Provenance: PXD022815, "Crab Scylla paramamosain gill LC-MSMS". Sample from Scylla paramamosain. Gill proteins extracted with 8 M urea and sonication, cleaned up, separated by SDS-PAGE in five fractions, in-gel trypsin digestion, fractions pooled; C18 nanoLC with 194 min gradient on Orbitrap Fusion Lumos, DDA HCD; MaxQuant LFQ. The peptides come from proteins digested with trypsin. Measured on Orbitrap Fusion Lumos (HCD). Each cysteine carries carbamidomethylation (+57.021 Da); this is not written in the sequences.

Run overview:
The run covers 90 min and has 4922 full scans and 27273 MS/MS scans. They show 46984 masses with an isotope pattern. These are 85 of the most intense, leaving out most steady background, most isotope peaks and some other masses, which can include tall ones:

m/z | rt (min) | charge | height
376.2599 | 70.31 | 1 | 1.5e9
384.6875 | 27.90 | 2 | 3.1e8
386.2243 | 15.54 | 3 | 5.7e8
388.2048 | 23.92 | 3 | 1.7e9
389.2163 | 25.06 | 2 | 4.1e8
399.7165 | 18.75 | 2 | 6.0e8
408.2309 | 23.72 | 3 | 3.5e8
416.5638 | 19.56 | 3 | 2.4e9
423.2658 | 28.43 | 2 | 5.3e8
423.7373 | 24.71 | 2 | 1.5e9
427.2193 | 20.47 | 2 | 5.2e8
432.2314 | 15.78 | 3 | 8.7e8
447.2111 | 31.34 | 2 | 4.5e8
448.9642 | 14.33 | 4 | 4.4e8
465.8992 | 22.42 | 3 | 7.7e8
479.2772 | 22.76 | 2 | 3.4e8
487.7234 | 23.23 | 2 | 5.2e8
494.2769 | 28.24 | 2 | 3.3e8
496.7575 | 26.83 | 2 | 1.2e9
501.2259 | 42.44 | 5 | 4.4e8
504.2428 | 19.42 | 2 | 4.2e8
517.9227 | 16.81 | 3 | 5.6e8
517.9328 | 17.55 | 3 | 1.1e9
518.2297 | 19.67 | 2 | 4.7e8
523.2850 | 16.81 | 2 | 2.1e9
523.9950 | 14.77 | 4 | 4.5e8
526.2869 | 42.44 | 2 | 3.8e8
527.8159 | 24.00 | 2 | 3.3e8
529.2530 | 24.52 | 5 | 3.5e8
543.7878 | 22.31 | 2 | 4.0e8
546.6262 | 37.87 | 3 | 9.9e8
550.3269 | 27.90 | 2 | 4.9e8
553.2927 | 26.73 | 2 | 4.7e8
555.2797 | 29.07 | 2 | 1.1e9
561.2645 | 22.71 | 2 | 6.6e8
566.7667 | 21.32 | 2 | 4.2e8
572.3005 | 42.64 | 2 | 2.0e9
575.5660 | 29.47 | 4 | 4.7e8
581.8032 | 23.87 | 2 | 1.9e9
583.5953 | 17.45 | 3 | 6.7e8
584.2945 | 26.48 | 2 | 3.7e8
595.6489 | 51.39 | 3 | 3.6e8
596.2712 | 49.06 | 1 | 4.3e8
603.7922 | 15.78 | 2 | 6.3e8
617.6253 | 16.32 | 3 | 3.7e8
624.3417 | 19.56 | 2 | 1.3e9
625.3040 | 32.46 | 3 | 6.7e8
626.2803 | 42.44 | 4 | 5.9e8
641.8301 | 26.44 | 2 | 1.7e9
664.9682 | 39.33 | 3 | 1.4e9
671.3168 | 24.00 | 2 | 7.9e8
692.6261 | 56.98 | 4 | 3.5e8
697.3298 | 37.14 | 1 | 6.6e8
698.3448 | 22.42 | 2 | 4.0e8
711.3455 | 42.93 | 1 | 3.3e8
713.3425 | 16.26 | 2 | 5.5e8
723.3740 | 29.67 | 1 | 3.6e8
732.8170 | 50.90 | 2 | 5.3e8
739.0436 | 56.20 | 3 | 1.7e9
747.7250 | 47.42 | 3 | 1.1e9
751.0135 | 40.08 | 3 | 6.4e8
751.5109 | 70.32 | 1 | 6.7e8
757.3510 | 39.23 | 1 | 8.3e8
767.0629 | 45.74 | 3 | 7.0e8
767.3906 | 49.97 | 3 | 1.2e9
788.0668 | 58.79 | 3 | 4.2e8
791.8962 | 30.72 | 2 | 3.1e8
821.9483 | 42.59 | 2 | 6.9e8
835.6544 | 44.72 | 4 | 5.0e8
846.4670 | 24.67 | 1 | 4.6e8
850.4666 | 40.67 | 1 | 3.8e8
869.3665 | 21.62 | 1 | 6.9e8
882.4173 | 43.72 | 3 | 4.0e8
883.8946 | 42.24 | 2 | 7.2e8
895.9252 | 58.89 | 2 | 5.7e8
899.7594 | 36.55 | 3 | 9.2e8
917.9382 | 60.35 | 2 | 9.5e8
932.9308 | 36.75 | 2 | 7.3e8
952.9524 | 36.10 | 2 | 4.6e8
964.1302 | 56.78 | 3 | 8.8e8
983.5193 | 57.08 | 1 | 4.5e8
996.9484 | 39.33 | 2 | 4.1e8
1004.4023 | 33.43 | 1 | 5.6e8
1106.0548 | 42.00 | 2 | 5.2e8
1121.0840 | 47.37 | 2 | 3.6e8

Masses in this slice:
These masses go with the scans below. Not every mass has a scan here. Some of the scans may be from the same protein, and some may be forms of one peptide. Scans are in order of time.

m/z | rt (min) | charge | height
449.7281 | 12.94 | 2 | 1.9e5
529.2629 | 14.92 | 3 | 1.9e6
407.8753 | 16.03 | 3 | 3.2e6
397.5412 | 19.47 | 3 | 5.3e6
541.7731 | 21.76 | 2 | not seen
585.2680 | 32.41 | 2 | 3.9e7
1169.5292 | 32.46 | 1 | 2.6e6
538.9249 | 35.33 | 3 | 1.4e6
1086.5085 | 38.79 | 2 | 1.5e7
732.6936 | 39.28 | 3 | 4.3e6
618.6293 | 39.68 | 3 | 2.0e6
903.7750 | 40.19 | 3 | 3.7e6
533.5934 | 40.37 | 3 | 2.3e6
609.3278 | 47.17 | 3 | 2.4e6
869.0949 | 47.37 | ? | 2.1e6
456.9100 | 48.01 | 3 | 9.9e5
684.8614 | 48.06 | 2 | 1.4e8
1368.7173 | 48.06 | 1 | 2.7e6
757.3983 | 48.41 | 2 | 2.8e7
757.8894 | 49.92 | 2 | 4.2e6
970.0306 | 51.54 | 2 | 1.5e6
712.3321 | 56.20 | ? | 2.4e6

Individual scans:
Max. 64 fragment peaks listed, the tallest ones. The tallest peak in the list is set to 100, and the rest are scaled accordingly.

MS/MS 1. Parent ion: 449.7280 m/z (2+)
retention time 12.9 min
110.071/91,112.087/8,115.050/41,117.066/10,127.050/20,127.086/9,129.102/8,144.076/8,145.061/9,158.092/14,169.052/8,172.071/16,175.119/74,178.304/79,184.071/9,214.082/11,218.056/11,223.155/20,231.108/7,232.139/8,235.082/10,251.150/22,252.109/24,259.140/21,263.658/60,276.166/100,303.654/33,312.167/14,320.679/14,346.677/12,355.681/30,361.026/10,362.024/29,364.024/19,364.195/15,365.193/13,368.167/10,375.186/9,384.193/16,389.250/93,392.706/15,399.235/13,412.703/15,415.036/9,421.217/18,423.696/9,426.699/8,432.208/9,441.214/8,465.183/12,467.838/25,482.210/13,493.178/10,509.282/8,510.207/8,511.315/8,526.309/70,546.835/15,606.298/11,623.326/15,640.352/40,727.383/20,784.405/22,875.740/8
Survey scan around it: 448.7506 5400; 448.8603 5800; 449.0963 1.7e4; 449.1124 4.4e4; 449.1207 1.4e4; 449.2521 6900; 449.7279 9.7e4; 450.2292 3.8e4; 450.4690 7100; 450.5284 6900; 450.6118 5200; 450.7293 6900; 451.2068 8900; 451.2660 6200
First choice: GGGSNHITR, 99%
Fragment matches:
y2 276.166
y3 389.250
immonium H 110.071
y1 175.119
y4 526.309
y4^2 263.658
b2 115.050
y5 640.352
y6-NH3^2 355.681
NH internal 252.109
y7 784.405
HI internal 251.150
y2-NH3 259.140
y6 727.383
GS-H2O internal 127.050
HI-CO internal 223.155
y8^2 421.217
b3 172.071
y7-NH3^2 384.193
y8-NH3^2 412.703
y5-NH3 623.326
y7^2 392.706
y6^2 364.195
y5^2 320.679
y1-NH3 158.092
y5-NH3^2 312.167
a6 482.210
NHI internal 365.193
GS-CO internal 117.066
b6-NH3 493.178
GS internal 145.061
a3 144.076
prec-NH3^2 441.214
y4-NH3 509.282
b6 510.207
immonium R-NH3 112.087

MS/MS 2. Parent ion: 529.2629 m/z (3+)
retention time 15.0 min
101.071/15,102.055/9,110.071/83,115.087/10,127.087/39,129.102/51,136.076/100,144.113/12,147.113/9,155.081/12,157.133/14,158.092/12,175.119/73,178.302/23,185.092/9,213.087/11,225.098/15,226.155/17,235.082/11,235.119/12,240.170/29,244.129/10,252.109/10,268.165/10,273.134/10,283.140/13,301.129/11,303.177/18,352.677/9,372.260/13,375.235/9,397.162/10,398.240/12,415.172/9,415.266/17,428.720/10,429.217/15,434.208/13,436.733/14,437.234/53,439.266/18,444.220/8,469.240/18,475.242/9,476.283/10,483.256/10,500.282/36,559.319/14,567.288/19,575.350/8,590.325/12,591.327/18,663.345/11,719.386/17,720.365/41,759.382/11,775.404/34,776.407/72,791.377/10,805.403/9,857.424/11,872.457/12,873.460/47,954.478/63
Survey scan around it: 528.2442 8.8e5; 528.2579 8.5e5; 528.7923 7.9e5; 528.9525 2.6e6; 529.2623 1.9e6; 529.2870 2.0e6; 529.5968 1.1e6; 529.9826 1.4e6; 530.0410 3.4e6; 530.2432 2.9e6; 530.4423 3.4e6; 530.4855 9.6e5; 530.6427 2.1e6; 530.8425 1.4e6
First choice: YPDKQPHGYPLDR, 99%
Fragment matches:
immonium Y 136.076
immonium H 110.071
y1 175.119
y8 954.478
y6 720.365
y4 500.282
PDKQ internal 469.240
immonium Q 101.071
y7^2 429.217
y1-NH3 158.092
y5 663.345
y7 857.424
y4-NH3 483.256
Likely also present: LAPGQNSITR/2 at m/z 528.79, with y4 476.283, y5 590.325, y7 775.404, y8 872.457

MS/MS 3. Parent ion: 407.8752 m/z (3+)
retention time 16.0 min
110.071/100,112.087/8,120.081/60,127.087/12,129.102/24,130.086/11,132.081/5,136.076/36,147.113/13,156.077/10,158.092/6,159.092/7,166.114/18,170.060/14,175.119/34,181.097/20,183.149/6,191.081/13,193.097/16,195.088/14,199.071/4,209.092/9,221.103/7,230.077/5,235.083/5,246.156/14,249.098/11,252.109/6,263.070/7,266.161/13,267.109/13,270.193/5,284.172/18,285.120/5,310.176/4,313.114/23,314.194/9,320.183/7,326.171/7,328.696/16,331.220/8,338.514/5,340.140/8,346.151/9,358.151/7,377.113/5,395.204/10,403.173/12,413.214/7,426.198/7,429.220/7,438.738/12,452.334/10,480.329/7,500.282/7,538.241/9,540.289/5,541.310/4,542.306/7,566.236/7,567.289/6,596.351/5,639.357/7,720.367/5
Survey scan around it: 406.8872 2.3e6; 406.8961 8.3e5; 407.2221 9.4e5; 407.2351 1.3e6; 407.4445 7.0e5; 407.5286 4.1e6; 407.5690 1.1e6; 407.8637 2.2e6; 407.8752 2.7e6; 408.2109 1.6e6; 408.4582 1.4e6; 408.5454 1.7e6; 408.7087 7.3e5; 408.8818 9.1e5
First choice: [-17.0265]-QPHGYPLDRR, 99%
Fragment matches:
immonium H 110.071
immonium Y 136.076
y1 175.119
a2 181.097
y2^2 166.114
y5^2 328.696
HG internal 195.088
b2-H2O 191.081
y7^2 438.738
b4 403.173
a5 538.241
b2 209.092
y2-NH3 314.194
b3 346.151
y2 331.220
immonium R-NH3 112.087
y5-NH3 639.357
y5-NH3^2 320.183
PLD internal 326.171
b5 566.236
y3-NH3 429.220
HGY internal 358.151
y4-NH3 542.306
y1-NH3 158.092
y8^3 338.514

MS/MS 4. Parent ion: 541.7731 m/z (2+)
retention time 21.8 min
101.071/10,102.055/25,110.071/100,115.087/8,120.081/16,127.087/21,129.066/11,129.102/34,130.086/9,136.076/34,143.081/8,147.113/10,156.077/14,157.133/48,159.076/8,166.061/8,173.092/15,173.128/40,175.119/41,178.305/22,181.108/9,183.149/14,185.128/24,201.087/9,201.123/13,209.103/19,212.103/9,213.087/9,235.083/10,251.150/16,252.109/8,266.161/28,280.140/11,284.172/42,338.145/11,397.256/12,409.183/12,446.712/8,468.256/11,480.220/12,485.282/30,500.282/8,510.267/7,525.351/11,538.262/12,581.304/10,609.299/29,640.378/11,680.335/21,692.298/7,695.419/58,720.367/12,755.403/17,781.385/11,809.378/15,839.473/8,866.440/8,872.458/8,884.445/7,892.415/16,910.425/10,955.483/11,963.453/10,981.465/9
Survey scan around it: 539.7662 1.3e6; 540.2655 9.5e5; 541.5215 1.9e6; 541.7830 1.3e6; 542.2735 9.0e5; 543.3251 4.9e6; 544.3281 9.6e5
Compared with scan 2, this peptide measures about 503.24 Da lighter. The peaks in common include that scan's y1, y4 and y6.
First choice: QPHGYPLDR, 90%
Fragment matches:
immonium H 110.071
y1 175.119
immonium Y 136.076
y6 720.367
a1 101.071
y4 500.282

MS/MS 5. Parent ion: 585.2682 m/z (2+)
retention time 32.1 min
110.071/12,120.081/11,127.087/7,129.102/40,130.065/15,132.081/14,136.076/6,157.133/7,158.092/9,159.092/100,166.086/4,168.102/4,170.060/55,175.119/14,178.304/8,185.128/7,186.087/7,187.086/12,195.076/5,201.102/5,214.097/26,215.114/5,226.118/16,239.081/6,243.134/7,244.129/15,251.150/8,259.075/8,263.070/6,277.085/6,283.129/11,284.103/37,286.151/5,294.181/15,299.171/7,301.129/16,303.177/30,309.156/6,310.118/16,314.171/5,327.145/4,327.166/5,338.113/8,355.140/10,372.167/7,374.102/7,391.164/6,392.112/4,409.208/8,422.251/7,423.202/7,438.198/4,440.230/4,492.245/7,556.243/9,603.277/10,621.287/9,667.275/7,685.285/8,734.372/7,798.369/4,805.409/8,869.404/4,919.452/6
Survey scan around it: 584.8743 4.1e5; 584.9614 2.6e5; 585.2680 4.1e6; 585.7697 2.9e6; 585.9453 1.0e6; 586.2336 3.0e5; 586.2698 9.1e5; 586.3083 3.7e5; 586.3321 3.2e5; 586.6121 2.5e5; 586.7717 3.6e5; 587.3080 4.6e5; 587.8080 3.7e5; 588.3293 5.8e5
First choice: WNAIEM[+15.9949]DKF, 99%
Fragment matches:
immonium W 159.092
b2-NH3 284.103
b2 301.129
y2 294.181
immonium F 120.081
b3-NH3 355.140
y5-CH4SO 621.287
y4 556.243
y5 685.285
y3 409.208
y7-CH4SO 805.409
EM[+15.9949]D-H2O internal 374.102
y4-CH4SO 492.245
NAI internal 299.171
y5-H2O 667.275
b3 372.167
y6-CH4SO 734.372
M[+15.9949]DK internal 391.164
y8-CH4SO 919.452
AIE internal 314.171
y7 869.404
y1 166.086
EM[+15.9949]D internal 392.112
y6 798.369

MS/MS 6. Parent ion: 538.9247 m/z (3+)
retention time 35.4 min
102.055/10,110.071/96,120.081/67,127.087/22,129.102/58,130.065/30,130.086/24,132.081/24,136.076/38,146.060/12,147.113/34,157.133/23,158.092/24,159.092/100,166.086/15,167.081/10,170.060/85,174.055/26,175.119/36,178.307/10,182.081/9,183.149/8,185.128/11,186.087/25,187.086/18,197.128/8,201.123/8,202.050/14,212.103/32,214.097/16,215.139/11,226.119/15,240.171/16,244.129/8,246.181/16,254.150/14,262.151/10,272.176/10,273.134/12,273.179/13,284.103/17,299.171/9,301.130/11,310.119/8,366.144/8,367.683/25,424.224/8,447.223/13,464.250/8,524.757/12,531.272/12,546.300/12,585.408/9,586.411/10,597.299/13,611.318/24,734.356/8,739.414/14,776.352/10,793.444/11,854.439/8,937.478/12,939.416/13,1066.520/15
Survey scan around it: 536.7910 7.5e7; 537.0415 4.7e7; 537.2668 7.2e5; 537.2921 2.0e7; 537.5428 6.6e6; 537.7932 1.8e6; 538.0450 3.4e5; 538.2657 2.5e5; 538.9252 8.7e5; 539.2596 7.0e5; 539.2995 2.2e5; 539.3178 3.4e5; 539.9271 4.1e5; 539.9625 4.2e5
Relative to scan 5, the neutral mass is about 445.23 Da heavier. Shared peaks include scan 5's b2. Shifted by that mass: scan 5's y1 to 611.318 (y4 here), y2 to 739.414 (y5 here), y3 to 854.439 (y6 here).
First choice: WNAIEM[+15.9949]DKFW[+31.9898]VK, 90%
Fragment matches:
immonium W 159.092
immonium F 120.081
y1-H2O 129.102
y1 147.113
y1-NH3 130.086
y4 611.318
b2-NH3 284.103
y2 246.181
y8-CH4SO 1066.520
y5 739.414
y3-NH3 447.223
a2 273.134
y7-CH4SO 937.478
b2 301.130
immonium E 102.055
NAI internal 299.171
y6 854.439
y3 464.250

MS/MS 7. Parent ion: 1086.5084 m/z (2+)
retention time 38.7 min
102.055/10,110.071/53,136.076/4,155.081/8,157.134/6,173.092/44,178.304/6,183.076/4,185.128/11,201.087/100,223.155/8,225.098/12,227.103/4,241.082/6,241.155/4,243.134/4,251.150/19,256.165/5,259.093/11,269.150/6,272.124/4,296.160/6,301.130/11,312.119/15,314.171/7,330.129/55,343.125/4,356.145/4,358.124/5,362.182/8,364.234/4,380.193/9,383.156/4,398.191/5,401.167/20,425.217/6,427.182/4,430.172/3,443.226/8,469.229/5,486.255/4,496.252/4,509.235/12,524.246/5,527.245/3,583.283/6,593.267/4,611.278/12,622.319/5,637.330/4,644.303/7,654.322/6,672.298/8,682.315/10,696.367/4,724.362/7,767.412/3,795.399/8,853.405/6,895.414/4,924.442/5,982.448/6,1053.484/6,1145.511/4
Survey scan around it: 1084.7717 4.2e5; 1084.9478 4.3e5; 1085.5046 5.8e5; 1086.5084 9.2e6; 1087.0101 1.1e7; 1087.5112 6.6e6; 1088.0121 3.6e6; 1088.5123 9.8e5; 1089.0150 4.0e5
First choice: AEEALASGSELHLEEYHSSL, 30%
Fragment matches:
b2 201.087
b3 330.129
immonium H 110.071
a2 173.092
b4 401.167
LH internal 251.150
b3-H2O 312.119
HLEE internal 509.235
HS internal 225.098
YH internal 301.130
AL internal 185.128
EE internal 259.093
immonium E 102.055
ELH internal 380.193
ELH-H2O internal 362.182
LH-CO internal 223.155
y4 443.226
EAL internal 314.171
b7-H2O 654.322
EAL-H2O internal 296.160
AL-CO internal 157.134
y4-H2O 425.217
EE-H2O internal 241.082
ALA internal 256.165
b2-H2O 183.076
LHL internal 364.234
EL internal 243.134
immonium Y 136.076
b4-H2O 383.156
EYH internal 430.172

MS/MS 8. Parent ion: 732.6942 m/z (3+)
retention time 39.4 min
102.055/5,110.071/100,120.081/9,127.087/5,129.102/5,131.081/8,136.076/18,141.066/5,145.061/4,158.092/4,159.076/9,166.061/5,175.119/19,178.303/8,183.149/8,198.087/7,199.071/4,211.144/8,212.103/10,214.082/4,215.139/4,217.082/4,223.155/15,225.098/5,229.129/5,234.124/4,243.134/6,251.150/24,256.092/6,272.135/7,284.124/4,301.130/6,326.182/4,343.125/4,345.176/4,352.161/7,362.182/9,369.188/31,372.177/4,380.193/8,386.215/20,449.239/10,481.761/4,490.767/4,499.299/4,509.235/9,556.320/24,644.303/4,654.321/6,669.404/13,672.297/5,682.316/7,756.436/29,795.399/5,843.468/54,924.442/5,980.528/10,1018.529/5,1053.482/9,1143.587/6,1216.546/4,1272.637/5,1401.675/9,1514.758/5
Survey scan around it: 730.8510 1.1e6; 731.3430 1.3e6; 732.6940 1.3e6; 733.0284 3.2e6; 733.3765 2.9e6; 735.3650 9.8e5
First choice: ASGSELHLEEYHSSLGLPNR, 99%
Fragment matches:
immonium H 110.071
y8 843.468
y3-NH3 369.188
y7 756.436
LH internal 251.150
y5 556.320
y3 386.215
y1 175.119
immonium Y 136.076
LH-CO internal 223.155
y6 669.404
y9 980.528
PN internal 212.103
b10 1053.482
y12 1401.675
ELH-H2O internal 362.182
b2 159.076
HLEE internal 509.235
LP-CO internal 183.149
LP internal 211.144
ELH internal 380.193
a2 131.081
b3-H2O 198.087
b7 682.316
y2-NH3 272.135
y10 1143.587
YH internal 301.130
a7 654.321
EL internal 243.134
immonium E 102.055
y13 1514.758
b2-H2O 141.066
b9 924.442
HS internal 225.098
y11 1272.637
b8 795.399
SE-H2O internal 199.071
EL-CO internal 215.139
b11 1216.546
SE internal 217.082
SG internal 145.061
y9-H2O^2 481.761
y4 499.299
y9^2 490.767
y1-NH3 158.092
LEE internal 372.177
SSLG internal 345.176

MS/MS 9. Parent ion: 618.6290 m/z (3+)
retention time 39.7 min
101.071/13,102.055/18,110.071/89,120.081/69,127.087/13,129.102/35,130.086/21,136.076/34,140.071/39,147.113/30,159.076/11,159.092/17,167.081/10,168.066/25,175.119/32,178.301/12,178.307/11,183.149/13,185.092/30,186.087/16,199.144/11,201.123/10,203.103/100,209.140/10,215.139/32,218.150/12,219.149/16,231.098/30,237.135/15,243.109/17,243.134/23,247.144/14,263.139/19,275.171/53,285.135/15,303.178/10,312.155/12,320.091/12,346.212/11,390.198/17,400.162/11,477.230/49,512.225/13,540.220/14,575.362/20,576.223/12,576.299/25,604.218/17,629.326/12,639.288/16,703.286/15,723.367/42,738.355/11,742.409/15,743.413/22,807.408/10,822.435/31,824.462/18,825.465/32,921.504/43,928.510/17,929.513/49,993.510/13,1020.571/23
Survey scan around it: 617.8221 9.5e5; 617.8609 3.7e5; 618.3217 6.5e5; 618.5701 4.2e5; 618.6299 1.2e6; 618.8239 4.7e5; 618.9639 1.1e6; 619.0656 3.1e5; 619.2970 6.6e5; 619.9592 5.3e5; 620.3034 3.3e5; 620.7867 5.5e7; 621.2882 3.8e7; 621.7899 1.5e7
First choice: TEGM[+15.9949]DFHVVVFVSDGAK, 99%
Fragment matches:
a2 203.103
immonium H 110.071
immonium F 120.081
y3 275.171
y5 477.230
y9 921.504
y7 723.367
y1-H2O 129.102
y8 822.435
b2 231.098
y1 147.113
y6 576.299
y10 1020.571
y1-NH3 130.086
immonium E 102.055
y4 390.198
VF-CO internal 219.149
HV internal 237.135
FH internal 285.135
VF internal 247.144
y2 218.150
GM[+15.9949]D internal 320.091
VV internal 199.144
VVF internal 346.212
DFH internal 400.162
HV-CO internal 209.140
y2-NH3 201.123

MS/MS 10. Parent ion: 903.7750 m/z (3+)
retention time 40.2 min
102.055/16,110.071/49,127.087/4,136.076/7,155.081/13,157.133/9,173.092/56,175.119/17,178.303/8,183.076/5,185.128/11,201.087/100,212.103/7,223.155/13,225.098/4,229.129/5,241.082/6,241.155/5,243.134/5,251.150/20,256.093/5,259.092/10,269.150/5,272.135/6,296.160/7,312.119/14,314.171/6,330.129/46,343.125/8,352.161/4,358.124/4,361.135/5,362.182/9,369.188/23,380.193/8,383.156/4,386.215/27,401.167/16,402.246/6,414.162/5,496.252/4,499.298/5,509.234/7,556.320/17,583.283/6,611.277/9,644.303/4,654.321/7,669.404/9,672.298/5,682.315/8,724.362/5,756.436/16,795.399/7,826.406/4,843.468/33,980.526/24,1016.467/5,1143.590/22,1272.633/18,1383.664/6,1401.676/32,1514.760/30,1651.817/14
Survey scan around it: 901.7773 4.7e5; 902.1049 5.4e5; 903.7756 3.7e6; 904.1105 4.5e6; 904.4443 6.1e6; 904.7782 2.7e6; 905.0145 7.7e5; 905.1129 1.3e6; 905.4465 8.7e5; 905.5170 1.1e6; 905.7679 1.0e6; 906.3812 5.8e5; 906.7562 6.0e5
Compared with scan 8, this peptide measures about 513.24 Da heavier. The peaks in common include that scan's y6, y7, y8, y9, y10, y11, y12 and y13.
First choice: AEEALASGSELHLEEYHSSLGLPNR, 99%
Fragment matches:
b2 201.087
a2 173.092
immonium H 110.071
b3 330.129
y8 843.468
y12 1401.676
y13 1514.760
y3 386.215
y9 980.526
y3-NH3 369.188
y10 1143.590
LH internal 251.150
y11 1272.633
y1 175.119
y5 556.320
y7 756.436
immonium E 102.055
b4 401.167
b3-H2O 312.119
y14 1651.817
LH-CO internal 223.155
AL internal 185.128
EE internal 259.092
ELH-H2O internal 362.182
y6 669.404
AL-CO internal 157.133
ELH internal 380.193
immonium Y 136.076
HLEE internal 509.234
PN internal 212.103
EAL-H2O internal 296.160
EAL internal 314.171
y12-H2O 1383.664
EE-H2O internal 241.082
y2-NH3 272.135
y4 499.298
b2-H2O 183.076
SGSE internal 361.135
EL internal 243.134
b4-H2O 383.156
y14^2 826.406
HS internal 225.098

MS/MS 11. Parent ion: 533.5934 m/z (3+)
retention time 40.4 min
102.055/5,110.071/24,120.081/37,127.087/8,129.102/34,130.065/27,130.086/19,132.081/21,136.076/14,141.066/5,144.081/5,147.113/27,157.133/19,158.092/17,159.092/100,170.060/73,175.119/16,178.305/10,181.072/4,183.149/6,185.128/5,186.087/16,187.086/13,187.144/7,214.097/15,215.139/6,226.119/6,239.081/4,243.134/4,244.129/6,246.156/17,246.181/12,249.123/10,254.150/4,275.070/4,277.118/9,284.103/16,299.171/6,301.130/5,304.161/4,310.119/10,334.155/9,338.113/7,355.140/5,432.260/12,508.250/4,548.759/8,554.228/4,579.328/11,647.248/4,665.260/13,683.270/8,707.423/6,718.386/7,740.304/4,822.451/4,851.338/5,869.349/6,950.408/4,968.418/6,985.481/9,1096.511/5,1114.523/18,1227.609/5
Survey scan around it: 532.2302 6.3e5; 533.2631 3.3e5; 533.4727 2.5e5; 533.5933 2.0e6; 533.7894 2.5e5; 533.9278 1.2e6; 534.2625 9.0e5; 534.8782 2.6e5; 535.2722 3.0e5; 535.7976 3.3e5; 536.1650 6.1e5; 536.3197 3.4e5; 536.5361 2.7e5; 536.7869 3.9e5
Relative to scan 6, this peptide measures about 15.99 Da lighter. Shared peaks include scan 6's b2, y1 and y2.
First choice: WNAIEM[+31.9898]DKFWVK, 90%
Fragment matches:
immonium W 159.092
immonium F 120.081
y1-H2O 129.102
y1 147.113
y1-NH3 130.086
y8 1114.523
b2-NH3 284.103
y2 246.181
y3 432.260
y4 579.328
y7 985.481
y8-H2O^2 548.759
y5 707.423
NAI internal 299.171
immonium E 102.055
b3-NH3 355.140
y8-H2O 1096.511
b2 301.130
y9 1227.609
y6 822.451
M[+31.9898]DKF internal 554.228

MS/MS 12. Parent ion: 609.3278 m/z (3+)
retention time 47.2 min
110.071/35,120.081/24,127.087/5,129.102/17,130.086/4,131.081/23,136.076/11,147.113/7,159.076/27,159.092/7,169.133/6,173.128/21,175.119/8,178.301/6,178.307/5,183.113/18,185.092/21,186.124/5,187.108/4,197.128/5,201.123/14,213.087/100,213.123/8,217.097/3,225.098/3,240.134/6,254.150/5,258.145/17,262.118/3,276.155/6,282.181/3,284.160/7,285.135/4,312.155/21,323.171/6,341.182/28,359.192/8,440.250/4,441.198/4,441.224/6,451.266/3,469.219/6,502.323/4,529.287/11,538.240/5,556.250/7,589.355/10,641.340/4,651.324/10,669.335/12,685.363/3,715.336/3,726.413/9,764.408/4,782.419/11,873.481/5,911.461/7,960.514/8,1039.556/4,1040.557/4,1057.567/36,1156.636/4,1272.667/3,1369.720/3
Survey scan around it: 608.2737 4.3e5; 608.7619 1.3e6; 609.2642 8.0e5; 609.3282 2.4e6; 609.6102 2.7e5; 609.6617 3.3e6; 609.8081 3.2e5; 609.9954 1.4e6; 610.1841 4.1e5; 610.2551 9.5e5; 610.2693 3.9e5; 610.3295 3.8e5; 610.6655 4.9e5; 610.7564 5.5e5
First choice: SAVTVPDVPSFHSLIEK, 99%
Fragment matches:
PD internal 213.087
y9 1057.567
immonium H 110.071
b4-H2O 341.182
b2 159.076
immonium F 120.081
a2 131.081
VT-CO internal 173.128
VPD internal 312.155
PS internal 185.092
VT-H2O internal 183.113
y1-H2O 129.102
b3 258.145
VT internal 201.123
PSFHSL internal 669.335
y9^2 529.287
y5 589.355
y6 726.413
y8 960.514
b4 359.192
VPS internal 284.160
PSFHS internal 556.250
y1 147.113
PSFH internal 469.219
y2 276.155
VP-CO internal 169.133
b3-H2O 240.134
VP internal 197.128
y7 873.481
y9-H2O isotope 1040.557
FH internal 285.135
y9-H2O 1039.556
y1-NH3 130.086
y10 1156.636
b5-H2O 440.250
y4 502.323
HS internal 225.098
HSLI internal 451.266

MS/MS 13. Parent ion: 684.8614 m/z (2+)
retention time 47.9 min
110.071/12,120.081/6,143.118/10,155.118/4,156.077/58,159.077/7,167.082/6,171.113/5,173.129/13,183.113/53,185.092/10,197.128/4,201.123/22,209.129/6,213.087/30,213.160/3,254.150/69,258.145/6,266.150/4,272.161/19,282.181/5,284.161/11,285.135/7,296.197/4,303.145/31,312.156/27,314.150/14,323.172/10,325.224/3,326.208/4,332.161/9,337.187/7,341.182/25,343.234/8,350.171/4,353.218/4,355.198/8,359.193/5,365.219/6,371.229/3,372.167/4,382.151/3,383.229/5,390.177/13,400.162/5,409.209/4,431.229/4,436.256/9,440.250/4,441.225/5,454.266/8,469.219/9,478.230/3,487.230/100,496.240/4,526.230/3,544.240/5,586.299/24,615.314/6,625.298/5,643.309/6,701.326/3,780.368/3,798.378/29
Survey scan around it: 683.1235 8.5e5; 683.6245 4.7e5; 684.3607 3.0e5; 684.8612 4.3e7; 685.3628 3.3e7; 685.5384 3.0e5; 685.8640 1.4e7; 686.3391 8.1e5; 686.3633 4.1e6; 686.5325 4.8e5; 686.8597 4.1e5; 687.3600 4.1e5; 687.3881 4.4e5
First choice: LSAVTVPDVPSFH, 99%
Fragment matches:
y4 487.230
b3-H2O 254.150
y1 156.077
b2-H2O 183.113
y2 303.145
PD internal 213.087
y7 798.378
VPD internal 312.156
y5 586.299
b2 201.123
b3 272.161
PSF-H2O internal 314.150
a2 173.129
y3 390.177
immonium H 110.071
VPS internal 284.161
PS internal 185.092
AV-CO internal 143.118
PSF internal 332.161
y4-H2O 469.219
a4 343.234
b5-H2O 454.266
SA internal 159.077
y2-H2O 285.135
immonium F 120.081
PS-H2O internal 167.082
SAV internal 258.145
PDVPSF internal 643.309
SAVT internal 359.193
AV internal 171.113
b4-H2O 353.218
VPS-H2O internal 266.150
VP internal 197.128
y3-H2O 372.167
VPSF internal 431.229
PDVPS internal 496.240
PDVP internal 409.209
y7-H2O 780.368
y6 701.326
b4 371.229

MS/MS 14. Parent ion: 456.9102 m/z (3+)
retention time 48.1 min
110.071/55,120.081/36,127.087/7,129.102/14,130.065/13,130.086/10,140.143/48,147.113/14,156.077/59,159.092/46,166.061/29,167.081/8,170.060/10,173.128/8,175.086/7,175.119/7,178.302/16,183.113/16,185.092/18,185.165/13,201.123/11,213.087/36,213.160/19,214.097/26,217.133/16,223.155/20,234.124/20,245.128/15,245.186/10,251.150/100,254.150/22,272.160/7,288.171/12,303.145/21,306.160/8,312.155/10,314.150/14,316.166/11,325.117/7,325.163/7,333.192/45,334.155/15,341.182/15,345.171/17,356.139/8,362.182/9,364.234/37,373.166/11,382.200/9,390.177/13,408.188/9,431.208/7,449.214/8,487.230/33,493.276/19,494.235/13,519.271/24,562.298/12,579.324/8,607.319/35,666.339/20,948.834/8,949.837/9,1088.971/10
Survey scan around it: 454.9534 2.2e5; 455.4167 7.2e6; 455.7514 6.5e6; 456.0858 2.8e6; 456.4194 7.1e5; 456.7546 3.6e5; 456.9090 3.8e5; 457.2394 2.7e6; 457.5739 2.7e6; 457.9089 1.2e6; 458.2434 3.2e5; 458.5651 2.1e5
Same neutral mass as scan 13, at another charge and at about the same time. Recurring here: scan 13's b2, b3, y1, y2, y3 and y4.
First choice: LSAVTVPDVPSFH, 99%
Fragment matches:
y1 156.077
immonium H 110.071
immonium F 120.081
y4 487.230
b3-H2O 254.150
y2 303.145
b2-H2O 183.113
y3 390.177
b2 201.123
VPD internal 312.155
a2 173.128
b3 272.160

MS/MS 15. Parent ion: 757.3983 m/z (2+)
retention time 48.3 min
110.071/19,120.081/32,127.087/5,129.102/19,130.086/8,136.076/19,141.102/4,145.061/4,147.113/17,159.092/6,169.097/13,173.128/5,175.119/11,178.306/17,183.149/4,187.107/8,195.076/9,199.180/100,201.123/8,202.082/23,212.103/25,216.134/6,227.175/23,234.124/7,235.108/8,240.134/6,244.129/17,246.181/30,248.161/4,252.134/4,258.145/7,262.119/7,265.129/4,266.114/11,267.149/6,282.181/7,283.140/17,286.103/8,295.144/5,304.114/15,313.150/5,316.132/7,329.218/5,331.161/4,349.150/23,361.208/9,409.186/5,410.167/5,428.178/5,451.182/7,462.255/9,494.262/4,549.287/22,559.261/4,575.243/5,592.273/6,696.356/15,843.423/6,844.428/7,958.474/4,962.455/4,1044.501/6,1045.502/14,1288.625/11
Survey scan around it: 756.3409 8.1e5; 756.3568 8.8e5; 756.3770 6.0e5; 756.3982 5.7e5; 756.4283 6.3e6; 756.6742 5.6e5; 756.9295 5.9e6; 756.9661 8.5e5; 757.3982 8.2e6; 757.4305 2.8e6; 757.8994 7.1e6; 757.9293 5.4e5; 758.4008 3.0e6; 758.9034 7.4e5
First choice: IISGVSNFFSTDVK, 99%
Fragment matches:
a2 199.180
immonium F 120.081
y2 246.181
SNF internal 349.150
b2 227.175
y5 549.287
y1-H2O 129.102
y1 147.113
SGV internal 244.129
y6 696.356
STD internal 304.114
y4 462.255
y3 361.208
y1-NH3 130.086
STD-H2O internal 286.103
ISG internal 258.145
FSTD internal 451.182
y9 1044.501
y7 843.423
ISG-H2O internal 240.134
NFF internal 409.186
SGVS internal 331.161

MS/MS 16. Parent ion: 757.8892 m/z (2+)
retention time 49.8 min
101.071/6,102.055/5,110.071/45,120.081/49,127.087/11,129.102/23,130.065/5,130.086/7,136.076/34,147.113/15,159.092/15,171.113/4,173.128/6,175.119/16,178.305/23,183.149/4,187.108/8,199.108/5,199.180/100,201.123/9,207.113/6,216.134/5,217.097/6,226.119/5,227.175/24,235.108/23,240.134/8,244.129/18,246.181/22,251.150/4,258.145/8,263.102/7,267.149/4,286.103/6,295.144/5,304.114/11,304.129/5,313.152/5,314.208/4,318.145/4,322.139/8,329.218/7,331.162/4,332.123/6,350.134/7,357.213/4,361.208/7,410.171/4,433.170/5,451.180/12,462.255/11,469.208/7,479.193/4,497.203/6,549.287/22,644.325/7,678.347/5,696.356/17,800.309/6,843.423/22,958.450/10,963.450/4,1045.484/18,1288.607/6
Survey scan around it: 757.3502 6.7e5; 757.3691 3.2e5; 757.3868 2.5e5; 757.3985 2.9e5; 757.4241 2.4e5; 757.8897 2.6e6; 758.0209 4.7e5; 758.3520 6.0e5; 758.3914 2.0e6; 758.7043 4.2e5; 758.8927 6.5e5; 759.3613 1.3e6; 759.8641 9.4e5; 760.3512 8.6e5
Against scan 15, this peptide measures about 0.98 Da heavier. The peaks in common include that scan's b2, y1, y2, y3, y4, y5, y6 and y7. Shifted by that mass: that scan's y9 to 1045.484.
First choice: IISGVSN[+0.9840]FFSTDVK, 99%
Fragment matches:
a2 199.180
immonium F 120.081
b2 227.175
y1-H2O 129.102
FS internal 235.108
y7 843.423
y5 549.287
y2 246.181
SGV internal 244.129
y9 1045.484
y6 696.356
y1 147.113
FSTD internal 451.180
y4 462.255
STD internal 304.114
y8 958.450
IS internal 201.123
ISG internal 258.145
VS internal 187.108
ISG-H2O internal 240.134
y1-NH3 130.086
SN[+0.9840]F internal 350.134
y3 361.208
N[+0.9840]F internal 263.102
SN[+0.9840]FF internal 497.203
FS-CO internal 207.113
FS-H2O internal 217.097
y12 1288.607
SN[+0.9840]F-H2O internal 332.123
IS-CO internal 173.128
STD-H2O internal 286.103
FF internal 295.144
y6-H2O 678.347
SGV-H2O internal 226.119
ISGV internal 357.213
FF-CO internal 267.149
SGVS internal 331.162
N[+0.9840]FF internal 410.171
b3 314.208

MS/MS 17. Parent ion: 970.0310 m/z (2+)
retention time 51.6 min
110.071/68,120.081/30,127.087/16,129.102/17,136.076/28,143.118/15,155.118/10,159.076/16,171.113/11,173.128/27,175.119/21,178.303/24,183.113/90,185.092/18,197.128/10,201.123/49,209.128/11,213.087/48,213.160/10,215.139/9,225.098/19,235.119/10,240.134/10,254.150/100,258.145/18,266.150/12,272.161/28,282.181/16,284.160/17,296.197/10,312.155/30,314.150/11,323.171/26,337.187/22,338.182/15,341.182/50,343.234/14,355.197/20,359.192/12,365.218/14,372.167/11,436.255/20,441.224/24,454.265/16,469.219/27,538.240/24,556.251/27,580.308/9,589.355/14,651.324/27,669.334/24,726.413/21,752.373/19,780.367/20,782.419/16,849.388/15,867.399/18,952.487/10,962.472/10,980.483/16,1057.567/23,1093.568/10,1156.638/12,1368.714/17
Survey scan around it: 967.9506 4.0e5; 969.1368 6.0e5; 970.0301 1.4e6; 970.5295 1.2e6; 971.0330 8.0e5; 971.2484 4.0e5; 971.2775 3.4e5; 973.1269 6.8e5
Against scan 12, the neutral mass is about 113.09 Da heavier. Recurring here: scan 12's y5, y6, y9 and y10. Moved by the same mass: that scan's b2 to 272.161 (b3 here).
First choice: LSAVTVPDVPSFHSLIEK, 90%
Fragment matches:
b3-H2O 254.150
b2-H2O 183.113
immonium H 110.071
b2 201.123
VPD internal 312.155
immonium F 120.081
b3 272.161
PSFH internal 469.219
a2 173.128
PSFHS internal 556.251
PSFHSL internal 669.334
y9 1057.567
y6 726.413
y2-H2O 258.145
y1-H2O 129.102
VPS internal 284.160
y12 1368.714
b5-H2O 454.265
HSL internal 338.182
y5 589.355
y10 1156.638
SAVT internal 359.192
VPS-H2O internal 266.150
SFH internal 372.167

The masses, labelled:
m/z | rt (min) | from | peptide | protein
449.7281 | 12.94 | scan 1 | GGGSNHITR | Hemocyanin subunit 1 (A0A0U1ZVT9)
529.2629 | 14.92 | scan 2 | YPDKQPHGYPLDR | Hemocyanin subunit 1 (A0A0U1ZVT9)
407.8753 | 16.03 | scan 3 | [-17.0265]-QPHGYPLDRR | Hemocyanin subunit 1 (A0A0U1ZVT9)
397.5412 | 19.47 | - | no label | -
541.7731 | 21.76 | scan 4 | QPHGYPLDR | Hemocyanin subunit 1 (A0A0U1ZVT9)
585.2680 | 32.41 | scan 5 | WNAIEM[+15.9949]DKF | Hemocyanin subunit 1 (A0A0U1ZVT9)
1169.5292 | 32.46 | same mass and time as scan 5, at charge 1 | WNAIEM[+15.9949]DKF | Hemocyanin subunit 1 (A0A0U1ZVT9)
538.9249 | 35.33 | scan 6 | WNAIEM[+15.9949]DKFW[+31.9898]VK | Hemocyanin subunit 1 (A0A0U1ZVT9)
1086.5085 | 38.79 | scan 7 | AEEALASGSELHLEEYHSSL (only a guess) | Hemocyanin subunit 1 (A0A0U1ZVT9), if the peptide is right
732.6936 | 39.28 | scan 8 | ASGSELHLEEYHSSLGLPNR | Hemocyanin subunit 1 (A0A0U1ZVT9)
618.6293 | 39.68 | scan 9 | TEGM[+15.9949]DFHVVVFVSDGAK | Hemocyanin subunit 1 (A0A0U1ZVT9)
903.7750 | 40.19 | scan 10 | AEEALASGSELHLEEYHSSLGLPNR | Hemocyanin subunit 1 (A0A0U1ZVT9)
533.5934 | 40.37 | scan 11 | WNAIEM[+31.9898]DKFWVK | Hemocyanin subunit 1 (A0A0U1ZVT9)
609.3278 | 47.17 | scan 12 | SAVTVPDVPSFHSLIEK | Hemocyanin subunit 1 (A0A0U1ZVT9)
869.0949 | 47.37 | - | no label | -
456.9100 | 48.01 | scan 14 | LSAVTVPDVPSFH | Hemocyanin subunit 1 (A0A0U1ZVT9)
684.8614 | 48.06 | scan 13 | LSAVTVPDVPSFH | Hemocyanin subunit 1 (A0A0U1ZVT9)
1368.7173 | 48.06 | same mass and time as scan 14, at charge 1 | LSAVTVPDVPSFH | Hemocyanin subunit 1 (A0A0U1ZVT9)
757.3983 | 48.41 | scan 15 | IISGVSNFFSTDVK | Hemocyanin subunit 1 (A0A0U1ZVT9)
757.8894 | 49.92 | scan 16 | IISGVSN[+0.9840]FFSTDVK | Hemocyanin subunit 1 (A0A0U1ZVT9)
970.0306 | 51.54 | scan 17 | LSAVTVPDVPSFHSLIEK | Hemocyanin subunit 1 (A0A0U1ZVT9)
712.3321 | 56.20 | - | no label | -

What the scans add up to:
- Scans 1, 2, 3, 4, 5, 6, 8, 9, 10, 11, 12, 13, 14, 15, 16 and 17: 13 peptides of Hemocyanin subunit 1 (A0A0U1ZVT9). These scans cover residues 523-534, 536-544, 548-590, 598-614, 637-650 and 656-669 of its 676 residues. Scan 7 may belong here too.